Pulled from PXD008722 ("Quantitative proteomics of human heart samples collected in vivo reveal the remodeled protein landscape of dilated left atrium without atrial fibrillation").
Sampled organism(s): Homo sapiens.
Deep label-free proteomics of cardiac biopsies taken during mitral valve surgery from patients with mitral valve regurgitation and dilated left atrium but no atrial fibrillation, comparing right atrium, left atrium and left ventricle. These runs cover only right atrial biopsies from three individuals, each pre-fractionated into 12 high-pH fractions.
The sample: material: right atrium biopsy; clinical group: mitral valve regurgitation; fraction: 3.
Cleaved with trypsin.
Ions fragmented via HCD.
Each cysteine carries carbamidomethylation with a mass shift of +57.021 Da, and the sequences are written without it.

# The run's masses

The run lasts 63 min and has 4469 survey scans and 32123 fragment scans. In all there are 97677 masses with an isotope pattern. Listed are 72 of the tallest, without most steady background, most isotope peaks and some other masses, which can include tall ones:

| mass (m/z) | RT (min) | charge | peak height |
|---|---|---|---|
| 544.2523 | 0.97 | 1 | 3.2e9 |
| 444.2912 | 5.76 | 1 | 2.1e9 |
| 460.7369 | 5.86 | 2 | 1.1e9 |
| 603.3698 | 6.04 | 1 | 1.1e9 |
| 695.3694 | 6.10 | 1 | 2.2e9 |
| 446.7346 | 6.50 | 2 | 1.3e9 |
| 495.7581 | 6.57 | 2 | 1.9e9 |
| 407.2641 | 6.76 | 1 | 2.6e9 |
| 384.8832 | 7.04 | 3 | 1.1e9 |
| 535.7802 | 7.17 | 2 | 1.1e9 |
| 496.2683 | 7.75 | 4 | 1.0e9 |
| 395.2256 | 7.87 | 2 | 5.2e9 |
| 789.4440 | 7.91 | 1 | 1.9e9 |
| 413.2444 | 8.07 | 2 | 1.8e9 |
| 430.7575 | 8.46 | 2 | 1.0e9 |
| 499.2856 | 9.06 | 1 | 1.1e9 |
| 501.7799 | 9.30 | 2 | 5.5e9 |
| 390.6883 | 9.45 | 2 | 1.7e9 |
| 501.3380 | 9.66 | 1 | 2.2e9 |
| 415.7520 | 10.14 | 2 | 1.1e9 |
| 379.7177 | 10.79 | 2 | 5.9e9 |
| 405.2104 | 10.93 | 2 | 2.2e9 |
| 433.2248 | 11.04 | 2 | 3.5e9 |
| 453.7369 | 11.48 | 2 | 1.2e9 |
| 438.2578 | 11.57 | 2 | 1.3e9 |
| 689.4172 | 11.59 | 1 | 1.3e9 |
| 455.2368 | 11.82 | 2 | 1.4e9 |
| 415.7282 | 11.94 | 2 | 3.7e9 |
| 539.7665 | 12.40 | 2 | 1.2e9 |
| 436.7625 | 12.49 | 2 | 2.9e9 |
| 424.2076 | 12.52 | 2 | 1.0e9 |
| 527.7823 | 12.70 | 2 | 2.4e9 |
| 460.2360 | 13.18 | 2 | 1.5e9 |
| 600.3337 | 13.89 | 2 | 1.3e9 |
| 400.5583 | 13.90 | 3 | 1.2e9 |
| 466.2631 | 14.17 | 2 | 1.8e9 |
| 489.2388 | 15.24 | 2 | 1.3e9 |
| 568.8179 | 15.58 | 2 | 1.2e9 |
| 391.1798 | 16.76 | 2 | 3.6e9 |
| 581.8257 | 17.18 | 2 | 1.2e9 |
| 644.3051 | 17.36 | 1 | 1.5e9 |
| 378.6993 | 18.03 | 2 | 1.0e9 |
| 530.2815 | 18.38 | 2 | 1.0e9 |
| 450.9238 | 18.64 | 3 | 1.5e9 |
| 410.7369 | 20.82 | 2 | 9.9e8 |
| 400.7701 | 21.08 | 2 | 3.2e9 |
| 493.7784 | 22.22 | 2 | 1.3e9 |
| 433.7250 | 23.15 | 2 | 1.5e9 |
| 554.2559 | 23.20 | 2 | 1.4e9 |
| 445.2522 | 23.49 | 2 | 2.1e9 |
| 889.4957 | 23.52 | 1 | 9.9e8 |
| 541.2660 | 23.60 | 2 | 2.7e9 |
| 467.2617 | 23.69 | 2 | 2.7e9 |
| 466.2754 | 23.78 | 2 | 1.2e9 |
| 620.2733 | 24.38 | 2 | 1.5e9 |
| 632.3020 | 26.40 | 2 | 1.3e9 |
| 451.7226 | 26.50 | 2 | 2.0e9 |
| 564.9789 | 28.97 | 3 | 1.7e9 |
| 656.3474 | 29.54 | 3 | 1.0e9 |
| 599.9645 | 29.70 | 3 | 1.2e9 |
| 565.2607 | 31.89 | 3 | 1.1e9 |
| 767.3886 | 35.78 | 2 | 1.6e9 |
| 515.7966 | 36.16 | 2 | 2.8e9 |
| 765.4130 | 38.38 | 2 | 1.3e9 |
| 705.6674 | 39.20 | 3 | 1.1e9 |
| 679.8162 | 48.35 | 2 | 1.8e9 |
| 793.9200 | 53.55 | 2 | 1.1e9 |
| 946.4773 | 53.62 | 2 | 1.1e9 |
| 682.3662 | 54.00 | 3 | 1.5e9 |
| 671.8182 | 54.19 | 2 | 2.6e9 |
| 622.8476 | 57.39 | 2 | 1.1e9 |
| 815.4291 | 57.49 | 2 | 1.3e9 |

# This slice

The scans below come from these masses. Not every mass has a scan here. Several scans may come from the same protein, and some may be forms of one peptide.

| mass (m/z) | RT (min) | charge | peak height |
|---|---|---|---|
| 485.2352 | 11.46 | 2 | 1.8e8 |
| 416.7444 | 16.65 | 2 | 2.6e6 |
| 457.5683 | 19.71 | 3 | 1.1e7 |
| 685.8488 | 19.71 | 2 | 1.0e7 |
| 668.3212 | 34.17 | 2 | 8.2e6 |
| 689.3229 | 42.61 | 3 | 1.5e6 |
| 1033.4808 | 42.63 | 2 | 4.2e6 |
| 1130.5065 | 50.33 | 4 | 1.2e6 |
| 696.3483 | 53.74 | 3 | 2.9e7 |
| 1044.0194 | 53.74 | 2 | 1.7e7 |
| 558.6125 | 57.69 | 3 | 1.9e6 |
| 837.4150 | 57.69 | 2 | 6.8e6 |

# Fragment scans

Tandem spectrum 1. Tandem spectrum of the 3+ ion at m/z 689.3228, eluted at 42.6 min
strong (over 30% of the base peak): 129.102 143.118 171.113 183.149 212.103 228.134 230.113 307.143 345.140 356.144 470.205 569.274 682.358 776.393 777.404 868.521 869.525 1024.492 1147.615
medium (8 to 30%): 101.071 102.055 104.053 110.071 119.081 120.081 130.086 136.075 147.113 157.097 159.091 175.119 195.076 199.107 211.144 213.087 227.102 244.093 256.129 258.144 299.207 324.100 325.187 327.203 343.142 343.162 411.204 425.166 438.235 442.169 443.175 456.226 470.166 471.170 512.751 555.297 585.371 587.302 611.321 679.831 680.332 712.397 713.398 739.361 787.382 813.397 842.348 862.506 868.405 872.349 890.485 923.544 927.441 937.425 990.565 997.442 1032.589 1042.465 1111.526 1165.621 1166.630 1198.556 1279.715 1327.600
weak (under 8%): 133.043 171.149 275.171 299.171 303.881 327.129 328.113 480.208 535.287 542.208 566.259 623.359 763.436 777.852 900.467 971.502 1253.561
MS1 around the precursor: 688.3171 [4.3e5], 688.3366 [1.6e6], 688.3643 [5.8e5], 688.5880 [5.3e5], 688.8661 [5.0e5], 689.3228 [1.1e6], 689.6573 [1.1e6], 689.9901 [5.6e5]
Fragment assignments:
147.113 y1 +K
307.143 y2 +C
470.205 y3 +Y
569.274 y4 +V
682.358 y5 +I
813.397 y6 +M
927.441 y7 +N
1024.492 y8 +P
512.751 y8²⁺
1111.526 y9 +S
1198.556 y10 +S
1327.600 y11 +E
171.113 b2 +AV
228.134 b3 +G
327.203 b4 +V
739.361 b8
868.405 b9 +E
1042.465 b11 +SS
1253.561 b13 +PN
129.102 y1-H2O
130.086 y1-NH3
937.425 b10-H2O
143.118 a2
299.207 a4
343.142 int PNM
343.162 int GVAD
356.144 int PEE
443.175 int PEES
456.226 int PNMI
471.170 int DPEE
555.297 int PNMIV
102.055 immonium E
104.053 immonium M
133.043 immonium C(cam)
136.075 immonium Y
Proposed peptide: AVGVADPEESSPNMIVYCK (0.99)

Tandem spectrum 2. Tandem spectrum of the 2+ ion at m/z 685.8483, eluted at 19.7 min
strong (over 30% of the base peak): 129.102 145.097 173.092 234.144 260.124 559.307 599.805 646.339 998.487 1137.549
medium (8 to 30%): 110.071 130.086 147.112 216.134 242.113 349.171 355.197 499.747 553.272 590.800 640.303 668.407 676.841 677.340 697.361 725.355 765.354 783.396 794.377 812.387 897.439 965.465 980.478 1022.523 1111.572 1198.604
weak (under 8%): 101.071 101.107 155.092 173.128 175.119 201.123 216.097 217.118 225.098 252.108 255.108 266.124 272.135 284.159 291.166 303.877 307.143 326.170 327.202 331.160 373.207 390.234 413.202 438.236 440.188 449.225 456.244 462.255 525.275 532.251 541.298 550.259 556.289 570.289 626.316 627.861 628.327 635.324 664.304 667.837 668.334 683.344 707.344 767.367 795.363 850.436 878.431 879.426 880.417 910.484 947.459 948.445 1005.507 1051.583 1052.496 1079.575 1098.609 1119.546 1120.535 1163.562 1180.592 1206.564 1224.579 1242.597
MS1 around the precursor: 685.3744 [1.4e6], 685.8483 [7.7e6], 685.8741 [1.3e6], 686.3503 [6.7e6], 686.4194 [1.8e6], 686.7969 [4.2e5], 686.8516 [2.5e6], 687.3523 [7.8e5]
Fragment assignments:
147.112 y1 +K
234.144 y2 +S
349.171 y3 +D
462.255 y4 +L
559.307 y5 +P
646.339 y6 +S
783.396 y7 +H
897.439 y8 +N
449.225 y8²⁺
998.487 y9 +T
499.747 y9²⁺
1111.572 y10 +L
556.289 y10²⁺
1198.604 y11 +S
599.805 y11²⁺
635.324 y12²⁺ +A
173.092 b2 +TA
260.124 b3 +S
373.207 b4 +L
725.355 b7 +TNH
812.387 b8 +S
1022.523 b10 +PL
1137.549 b11 +D
1224.579 b12 +S
129.102 y1-H2O
130.086 y1-NH3
216.134 y2-H2O
217.118 y2-NH3
331.160 y3-H2O
541.298 y5-H2O
628.327 y6-H2O
879.426 y8-H2O
880.417 y8-NH3
980.478 y9-H2O
1180.592 y11-H2O
590.800 y11-H2O²⁺
626.316 y12-H2O²⁺
242.113 b3-H2O
355.197 b4-H2O
456.244 b5-H2O
570.289 b6-H2O
707.344 b7-H2O
794.377 b8-H2O
795.363 b8-NH3
1119.546 b11-H2O
1206.564 b12-H2O
145.097 a2
697.361 a7
676.841 p-H2O²⁺
677.340 p-NH3²⁺
173.128 int SL-CO
201.123 int SL
216.097 int TN
225.098 int HS
252.108 int NH
326.170 int PLD
413.202 int SPLD
440.188 int TNHS
101.107 immonium K
110.071 immonium H
Proposed peptide: TASLTNHSPLDSK (0.99)
Looks chimeric with: DRPVSQPSLVGSK/2 at m/z 685.37, with b2 272.135, y3 291.166, y4 390.234, b6 683.344, b10 1079.575, y11 1098.609

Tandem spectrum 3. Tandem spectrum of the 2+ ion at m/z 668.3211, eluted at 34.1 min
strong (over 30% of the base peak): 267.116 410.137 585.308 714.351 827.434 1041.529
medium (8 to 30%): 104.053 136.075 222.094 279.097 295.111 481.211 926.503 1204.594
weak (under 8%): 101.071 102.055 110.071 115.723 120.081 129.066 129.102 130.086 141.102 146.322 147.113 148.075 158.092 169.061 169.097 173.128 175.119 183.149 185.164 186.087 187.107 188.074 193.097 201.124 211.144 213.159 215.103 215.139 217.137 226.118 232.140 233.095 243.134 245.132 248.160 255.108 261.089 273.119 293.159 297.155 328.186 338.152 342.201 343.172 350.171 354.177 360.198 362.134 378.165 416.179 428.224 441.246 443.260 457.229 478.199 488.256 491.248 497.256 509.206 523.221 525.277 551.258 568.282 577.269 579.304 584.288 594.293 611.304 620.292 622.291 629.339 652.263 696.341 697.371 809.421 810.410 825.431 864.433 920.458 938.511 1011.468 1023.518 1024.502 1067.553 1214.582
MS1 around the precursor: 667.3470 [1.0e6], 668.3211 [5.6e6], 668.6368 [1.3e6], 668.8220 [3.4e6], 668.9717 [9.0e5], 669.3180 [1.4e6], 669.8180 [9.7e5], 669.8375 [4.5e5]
Fragment assignments:
175.119 y1 +R
232.140 y2 +G
360.198 y3 +Q
488.256 y4 +Q
585.308 y5 +P
293.159 y5²⁺
714.351 y6 +E
827.434 y7 +L
926.503 y8 +V
1041.529 y9 +D
1204.594 y10 +Y
295.111 b2 +MY
410.137 b3 +D
509.206 b4 +V
622.291 b5 +L
158.092 y1-NH3
343.172 y3-NH3
568.282 y5-NH3
696.341 y6-H2O
809.421 y7-H2O
810.410 y7-NH3
1023.518 y9-H2O
1024.502 y9-NH3
594.293 y10-NH3²⁺
267.116 a2
481.211 a4
185.164 int VL-CO
186.087 int QG
187.107 int DV-CO
213.159 int VL
215.103 int DV
215.139 int LE-CO
226.118 int PQ
243.134 int LE
279.097 int YD
328.186 int DVL
342.201 int VLE
354.177 int PQQ
378.165 int YDV
457.229 int DVLE
491.248 int YDVL
101.071 immonium Q
102.055 immonium E
104.053 immonium M
136.075 immonium Y
Proposed peptide: MYDVLEPQQGR (0.99)

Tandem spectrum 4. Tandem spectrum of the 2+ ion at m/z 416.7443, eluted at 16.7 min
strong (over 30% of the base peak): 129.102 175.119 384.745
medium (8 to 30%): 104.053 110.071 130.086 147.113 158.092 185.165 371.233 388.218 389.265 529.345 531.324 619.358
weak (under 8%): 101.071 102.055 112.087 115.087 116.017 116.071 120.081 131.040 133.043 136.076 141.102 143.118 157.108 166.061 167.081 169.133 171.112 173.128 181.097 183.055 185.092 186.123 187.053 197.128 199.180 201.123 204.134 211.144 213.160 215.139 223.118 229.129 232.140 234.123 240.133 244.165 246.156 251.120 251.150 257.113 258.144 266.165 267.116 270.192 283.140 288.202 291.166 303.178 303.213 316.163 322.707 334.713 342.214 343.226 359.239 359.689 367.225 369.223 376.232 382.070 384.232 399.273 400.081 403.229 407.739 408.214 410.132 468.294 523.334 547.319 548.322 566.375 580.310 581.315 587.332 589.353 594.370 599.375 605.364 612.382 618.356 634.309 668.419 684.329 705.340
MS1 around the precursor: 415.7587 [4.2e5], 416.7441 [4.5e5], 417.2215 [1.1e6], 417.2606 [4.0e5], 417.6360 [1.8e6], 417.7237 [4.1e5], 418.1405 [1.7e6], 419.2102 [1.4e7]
Fragment assignments:
175.119 y1 +R
246.156 y2 +A
359.239 y3 +L
529.345 y5 +GL
343.226 y6²⁺ +R
587.332 b5
157.108 y1-H2O
158.092 y1-NH3
229.129 y2-NH3
342.214 y3-NH3
668.419 y6-NH3
334.713 y6-NH3²⁺
523.334 b5-CH4SO
594.370 b6-CH4SO
384.745 p-CH4SO²⁺
407.739 p-H2O²⁺
104.053 immonium M
112.087 immonium R-NH3
Proposed peptide: M[+15.9949]RGLLAR (0.75); M[+15.9949]RVALAR (0.05)
Another sequence also explains some of the peaks.

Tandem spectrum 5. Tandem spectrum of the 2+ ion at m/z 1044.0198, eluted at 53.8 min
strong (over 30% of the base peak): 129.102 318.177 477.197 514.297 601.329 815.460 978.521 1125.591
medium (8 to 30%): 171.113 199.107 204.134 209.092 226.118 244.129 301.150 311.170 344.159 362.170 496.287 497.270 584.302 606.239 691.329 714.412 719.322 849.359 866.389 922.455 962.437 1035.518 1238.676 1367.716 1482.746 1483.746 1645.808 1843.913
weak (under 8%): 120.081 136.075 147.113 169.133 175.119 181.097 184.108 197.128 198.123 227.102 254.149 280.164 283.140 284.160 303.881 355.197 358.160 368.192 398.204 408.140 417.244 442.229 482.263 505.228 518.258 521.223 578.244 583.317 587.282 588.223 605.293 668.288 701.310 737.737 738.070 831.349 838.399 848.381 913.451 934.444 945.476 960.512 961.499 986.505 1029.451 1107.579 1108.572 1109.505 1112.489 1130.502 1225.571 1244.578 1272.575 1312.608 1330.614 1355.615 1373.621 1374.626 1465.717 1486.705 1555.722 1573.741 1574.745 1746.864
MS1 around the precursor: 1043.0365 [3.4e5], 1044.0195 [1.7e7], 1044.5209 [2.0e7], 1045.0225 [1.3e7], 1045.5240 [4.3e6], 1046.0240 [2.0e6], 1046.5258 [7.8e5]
Fragment assignments:
147.113 y1 +K
204.134 y2 +G
318.177 y3 +N
417.244 y4 +V
514.297 y5 +P
601.329 y6 +S
714.412 y7 +L
815.460 y8 +T
978.521 y9 +Y
1125.591 y10 +F
1238.676 y11 +I
1367.716 y12 +E
1482.746 y13 +D
1645.808 y14 +Y
1746.864 y15 +T
1843.913 y16 +P
922.455 y16²⁺
986.505 y17²⁺ +K
244.129 b2 +DK
442.229 b4 +PT
605.293 b5 +Y
849.359 b7 +DE
962.437 b8 +I
1109.505 b9 +F
1272.575 b10 +Y
1373.621 b11 +T
1486.705 b12 +L
1573.741 b13 +S
129.102 y1-H2O
301.150 y3-NH3
497.270 y5-NH3
583.317 y6-H2O
584.302 y6-NH3
960.512 y9-H2O
961.499 y9-NH3
1107.579 y10-H2O
1108.572 y10-NH3
1465.717 y13-NH3
913.451 y16-H2O²⁺
226.118 b2-H2O
227.102 b2-NH3
587.282 b5-H2O
831.349 b7-H2O
1355.615 b11-H2O
1555.722 b13-H2O
934.444 a8
1244.578 a10
169.133 int PV-CO
171.113 int PT-CO
181.097 int PT-H2O
197.128 int PV
199.107 int PT
284.160 int SPV
311.170 int PVN
344.159 int PTY-H2O
358.160 int DEI
362.170 int PTY
368.192 int PVNG
398.204 int SPVN
408.140 int YDE
477.197 int PTYD
505.228 int DEIF
521.223 int YDEI
606.239 int PTYDE
719.322 int PTYDEI
120.081 immonium F
136.075 immonium Y
1374.626 b11 isotope
1483.746 y13 isotope
1574.745 b13 isotope
Proposed peptide: DKPTYDEIFYTLSPVNGK (0.99)

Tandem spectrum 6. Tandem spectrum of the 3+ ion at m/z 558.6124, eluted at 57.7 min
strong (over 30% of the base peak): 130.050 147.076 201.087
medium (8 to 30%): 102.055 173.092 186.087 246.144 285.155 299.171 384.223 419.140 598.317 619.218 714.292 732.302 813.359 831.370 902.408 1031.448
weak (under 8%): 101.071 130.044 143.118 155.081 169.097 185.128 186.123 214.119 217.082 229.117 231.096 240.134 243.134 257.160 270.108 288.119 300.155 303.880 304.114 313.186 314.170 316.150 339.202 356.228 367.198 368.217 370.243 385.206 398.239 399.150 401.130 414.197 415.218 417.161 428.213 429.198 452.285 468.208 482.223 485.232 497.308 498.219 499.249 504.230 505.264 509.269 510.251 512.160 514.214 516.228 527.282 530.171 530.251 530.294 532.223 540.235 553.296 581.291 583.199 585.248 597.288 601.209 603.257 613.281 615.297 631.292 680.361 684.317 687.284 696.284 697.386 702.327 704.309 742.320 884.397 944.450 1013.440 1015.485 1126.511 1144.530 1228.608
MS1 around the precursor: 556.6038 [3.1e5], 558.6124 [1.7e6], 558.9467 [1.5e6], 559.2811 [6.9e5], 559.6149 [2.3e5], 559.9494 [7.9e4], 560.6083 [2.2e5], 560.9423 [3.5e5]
Fragment assignments:
147.076 y1 +Q
246.144 y2 +V
530.294 y5 +ANV
201.087 b2 +AE
288.119 b3 +S
417.161 b4 +E
619.218 b6 +SD
732.302 b7 +L
831.370 b8 +V
902.408 b9 +A
1031.448 b10 +E
1144.530 b11 +I
130.050 y1-NH3
229.117 y2-NH3
270.108 b3-H2O
399.150 b4-H2O
601.209 b6-H2O
714.292 b7-H2O
813.359 b8-H2O
884.397 b9-H2O
1013.440 b10-H2O
173.092 a2
704.309 a7
185.128 int IA
186.087 int AN
186.123 int NV-CO
214.119 int NV
217.082 int ES
243.134 int EI
285.155 int ANV
299.171 int IAN
300.155 int VAE
304.114 int SES
313.186 int NVV
314.170 int AEI
316.150 int SDL
384.223 int ANVV
385.206 int AEIA
398.239 int IANV
415.218 int SDLV
419.140 int SESD
428.213 int EIAN
101.071 immonium Q
102.055 immonium E
Proposed peptide: AESESDLVAEIANVVQ (0.99)

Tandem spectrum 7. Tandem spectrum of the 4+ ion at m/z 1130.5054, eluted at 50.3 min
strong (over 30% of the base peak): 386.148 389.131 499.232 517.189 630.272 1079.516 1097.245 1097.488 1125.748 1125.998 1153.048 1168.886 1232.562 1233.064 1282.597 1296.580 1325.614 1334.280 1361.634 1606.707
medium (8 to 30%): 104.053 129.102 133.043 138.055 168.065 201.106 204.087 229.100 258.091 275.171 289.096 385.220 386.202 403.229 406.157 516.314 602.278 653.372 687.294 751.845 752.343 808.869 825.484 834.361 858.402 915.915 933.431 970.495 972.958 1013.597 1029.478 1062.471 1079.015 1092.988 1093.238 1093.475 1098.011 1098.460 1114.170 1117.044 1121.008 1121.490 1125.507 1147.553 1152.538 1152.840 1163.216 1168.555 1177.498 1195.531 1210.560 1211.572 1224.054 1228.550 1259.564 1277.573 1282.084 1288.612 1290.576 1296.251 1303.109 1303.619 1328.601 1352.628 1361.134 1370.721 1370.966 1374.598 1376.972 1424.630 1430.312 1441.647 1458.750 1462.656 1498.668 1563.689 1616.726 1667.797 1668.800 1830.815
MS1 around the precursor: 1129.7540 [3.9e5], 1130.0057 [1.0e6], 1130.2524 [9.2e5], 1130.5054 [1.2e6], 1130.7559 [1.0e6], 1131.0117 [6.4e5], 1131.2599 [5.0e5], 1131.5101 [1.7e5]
Fragment assignments:
275.171 y2 +QK
403.229 y3 +Q
516.314 y4 +L
653.372 y5 +H
970.495 y8 +STE
1259.564 y10 +EC
1374.598 y11 +D
751.845 y12²⁺ +K
1616.726 y13 +N
808.869 y13²⁺
858.402 y14²⁺ +V
1830.815 y15 +D
915.915 y15²⁺
1029.478 y17²⁺ +NL
1079.015 y18²⁺ +V
1152.538 y19²⁺ +F
1232.562 y20²⁺ +C
1325.614 y22²⁺ +SV
1361.134 y23²⁺ +A
1296.251 y33³⁺
229.100 b2 +MP
389.131 b3 +C
517.189 b4 +Q
630.272 b5 +I
687.294 b6 +G
834.361 b7 +F
933.431 b8 +V
1062.471 b9 +E
1177.498 b10 +D
129.102 y1-H2O
385.220 y3-H2O
386.202 y3-NH3
1224.054 y20-NH3²⁺
1352.628 y23-NH3²⁺
201.106 a2
602.278 a5
386.148 int PCQ
499.232 int PCQI
104.053 immonium M
133.043 immonium C(cam)
752.343 y12²⁺ isotope
1079.516 y18²⁺ isotope
1153.048 y19²⁺ isotope
1233.064 y20²⁺ isotope
1296.580 y33³⁺ isotope
1361.634 y23²⁺ isotope
Proposed peptide: MPCQIGFVEDKSENCASVCFVNLDVNKDECSTEHLQQK picked at isotope +3 (0.70); MPCQIGFVEDKSEN[+0.9840]CASVCFVNLDVNKDECSTEHLQQK picked at isotope +2 (0.25)
Either deamidation, or the instrument picked a heavier isotope.

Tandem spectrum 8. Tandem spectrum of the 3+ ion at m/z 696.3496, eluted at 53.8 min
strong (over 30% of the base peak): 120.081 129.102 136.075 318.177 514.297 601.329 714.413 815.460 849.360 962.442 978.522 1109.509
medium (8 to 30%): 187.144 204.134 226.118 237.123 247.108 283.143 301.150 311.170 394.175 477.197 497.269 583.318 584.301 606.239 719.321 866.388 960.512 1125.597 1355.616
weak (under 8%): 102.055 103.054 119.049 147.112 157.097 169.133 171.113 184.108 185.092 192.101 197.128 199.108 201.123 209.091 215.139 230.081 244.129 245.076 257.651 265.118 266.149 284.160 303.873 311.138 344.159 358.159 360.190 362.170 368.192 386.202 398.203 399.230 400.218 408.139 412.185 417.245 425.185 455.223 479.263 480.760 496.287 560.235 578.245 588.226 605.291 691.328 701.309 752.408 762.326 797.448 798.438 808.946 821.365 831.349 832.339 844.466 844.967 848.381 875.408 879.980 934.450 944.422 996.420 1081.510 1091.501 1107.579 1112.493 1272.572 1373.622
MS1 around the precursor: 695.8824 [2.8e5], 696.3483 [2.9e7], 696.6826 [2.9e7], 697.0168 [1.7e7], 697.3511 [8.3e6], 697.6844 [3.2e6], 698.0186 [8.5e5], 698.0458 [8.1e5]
Same neutral mass as scan 5, in a different charge state and at about the same time. Recurring here: that scan's y3, y4, y5, y6, y7, y8, y9 and y10.
Fragment assignments:
147.112 y1 +K
204.134 y2 +G
318.177 y3 +N
417.245 y4 +V
514.297 y5 +P
257.651 y5²⁺
601.329 y6 +S
714.413 y7 +L
815.460 y8 +T
978.522 y9 +Y
1125.597 y10 +F
244.129 b2 +DK
605.291 b5 +PTY
849.360 b7 +DE
425.185 b7²⁺
962.442 b8 +I
1109.509 b9 +F
1272.572 b10 +Y
1373.622 b11 +T
129.102 y1-H2O
301.150 y3-NH3
400.218 y4-NH3
497.269 y5-NH3
583.318 y6-H2O
584.301 y6-NH3
797.448 y8-H2O
798.438 y8-NH3
399.230 y8-H2O²⁺
960.512 y9-H2O
480.760 y9-H2O²⁺
1107.579 y10-H2O
226.118 b2-H2O
831.349 b7-H2O
832.339 b7-NH3
1091.501 b9-H2O
1355.616 b11-H2O
821.365 a7
934.450 a8
1081.510 a9
157.097 int SP-CO
169.133 int PV-CO
171.113 int PT-CO
185.092 int SP
187.144 int TL-CO
197.128 int PV
199.108 int PT
201.123 int LS
215.139 int TL
237.123 int TY-CO
245.076 int DE
247.108 int TY-H2O
265.118 int TY
266.149 int SPV-H2O
283.143 int FY-CO
284.160 int SPV
311.138 int FY
311.170 int PVN
344.159 int PTY-H2O
358.159 int DEI
362.170 int PTY
368.192 int PVNG
394.175 int FYT-H2O
398.203 int SPVN
408.139 int YDE
412.185 int FYT
477.197 int PTYD
606.239 int PTYDE
719.321 int PTYDEI
102.055 immonium E
120.081 immonium F
136.075 immonium Y
Proposed peptide: DKPTYDEIFYTLSPVNGK (0.99)

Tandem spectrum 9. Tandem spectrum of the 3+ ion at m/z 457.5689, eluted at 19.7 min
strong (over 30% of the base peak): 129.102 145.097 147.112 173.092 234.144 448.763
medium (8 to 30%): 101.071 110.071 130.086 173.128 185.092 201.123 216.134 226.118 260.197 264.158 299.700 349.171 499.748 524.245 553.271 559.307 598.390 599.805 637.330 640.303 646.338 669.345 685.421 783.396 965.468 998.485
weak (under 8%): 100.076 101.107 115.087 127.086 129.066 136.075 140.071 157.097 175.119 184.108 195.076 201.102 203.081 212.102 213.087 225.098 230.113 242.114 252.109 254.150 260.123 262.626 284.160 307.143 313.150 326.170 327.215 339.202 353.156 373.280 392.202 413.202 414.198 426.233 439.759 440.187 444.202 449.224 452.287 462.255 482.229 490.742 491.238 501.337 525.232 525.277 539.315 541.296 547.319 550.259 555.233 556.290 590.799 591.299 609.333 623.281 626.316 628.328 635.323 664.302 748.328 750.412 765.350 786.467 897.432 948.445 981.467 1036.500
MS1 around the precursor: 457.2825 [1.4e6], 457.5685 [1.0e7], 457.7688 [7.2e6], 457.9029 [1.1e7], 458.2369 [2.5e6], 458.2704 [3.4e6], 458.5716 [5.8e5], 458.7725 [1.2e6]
Same neutral mass as scan 2, in a different charge state and at about the same time. The peaks in common include scan 2's y7, y8, y8²⁺, y9, y9²⁺, y10²⁺, y11²⁺ and y12²⁺.
Fragment assignments:
147.112 y1 +K
234.144 y2 +S
349.171 y3 +D
462.255 y4 +L
559.307 y5 +P
646.338 y6 +S
783.396 y7 +H
392.202 y7²⁺
897.432 y8 +N
449.224 y8²⁺
998.485 y9 +T
499.748 y9²⁺
556.290 y10²⁺ +L
599.805 y11²⁺ +S
635.323 y12²⁺ +A
173.092 b2 +TA
260.123 b3 +S
129.102 y1-H2O
130.086 y1-NH3
216.134 y2-H2O
541.296 y5-H2O
628.328 y6-H2O
981.467 y9-NH3
490.742 y9-H2O²⁺
491.238 y9-NH3²⁺
590.799 y11-H2O²⁺
626.316 y12-H2O²⁺
242.114 b3-H2O
145.097 a2
157.097 int SP-CO
173.128 int SL-CO
185.092 int SP
201.123 int SL
225.098 int HS
252.109 int NH
326.170 int PLD
353.156 int TNH
413.202 int SPLD
440.187 int TNHS
101.107 immonium K
110.071 immonium H
591.299 y11-H2O²⁺ isotope
Proposed peptide: TASLTNHSPLDSK (0.99)

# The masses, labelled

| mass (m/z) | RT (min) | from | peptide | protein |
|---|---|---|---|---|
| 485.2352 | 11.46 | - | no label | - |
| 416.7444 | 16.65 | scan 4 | M[+15.9949]RGLLAR (uncertain) | COX6C, if the peptide is right |
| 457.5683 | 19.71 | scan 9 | TASLTNHSPLDSK | SPHKAP |
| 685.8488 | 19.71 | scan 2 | TASLTNHSPLDSK | SPHKAP |
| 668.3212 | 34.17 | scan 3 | MYDVLEPQQGR | SPHKAP |
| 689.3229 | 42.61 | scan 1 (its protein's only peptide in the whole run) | AVGVADPEESSPNMIVYCK | RGS6 (rests on one peptide) |
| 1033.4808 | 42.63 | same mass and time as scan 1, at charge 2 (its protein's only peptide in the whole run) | AVGVADPEESSPNMIVYCK | RGS6 (rests on one peptide) |
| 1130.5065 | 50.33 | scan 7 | MPCQIGFVEDKSENCASVCFVNLDVNKDECSTEHLQQK picked at isotope +3 (uncertain) | SPHKAP |
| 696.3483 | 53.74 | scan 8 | DKPTYDEIFYTLSPVNGK | EHD1 |
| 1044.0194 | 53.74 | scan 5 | DKPTYDEIFYTLSPVNGK | EHD1 |
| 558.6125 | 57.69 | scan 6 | AESESDLVAEIANVVQ | PAM |
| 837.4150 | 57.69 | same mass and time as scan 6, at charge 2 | AESESDLVAEIANVVQ | PAM |

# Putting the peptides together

- Scans 2, 3, 7 and 9: 3 peptides of A-kinase anchor protein SPHKAP (SPHKAP, Q2M3C7). These scans cover residues 18-28, 66-103 and 1390-1402 of its 1700 residues.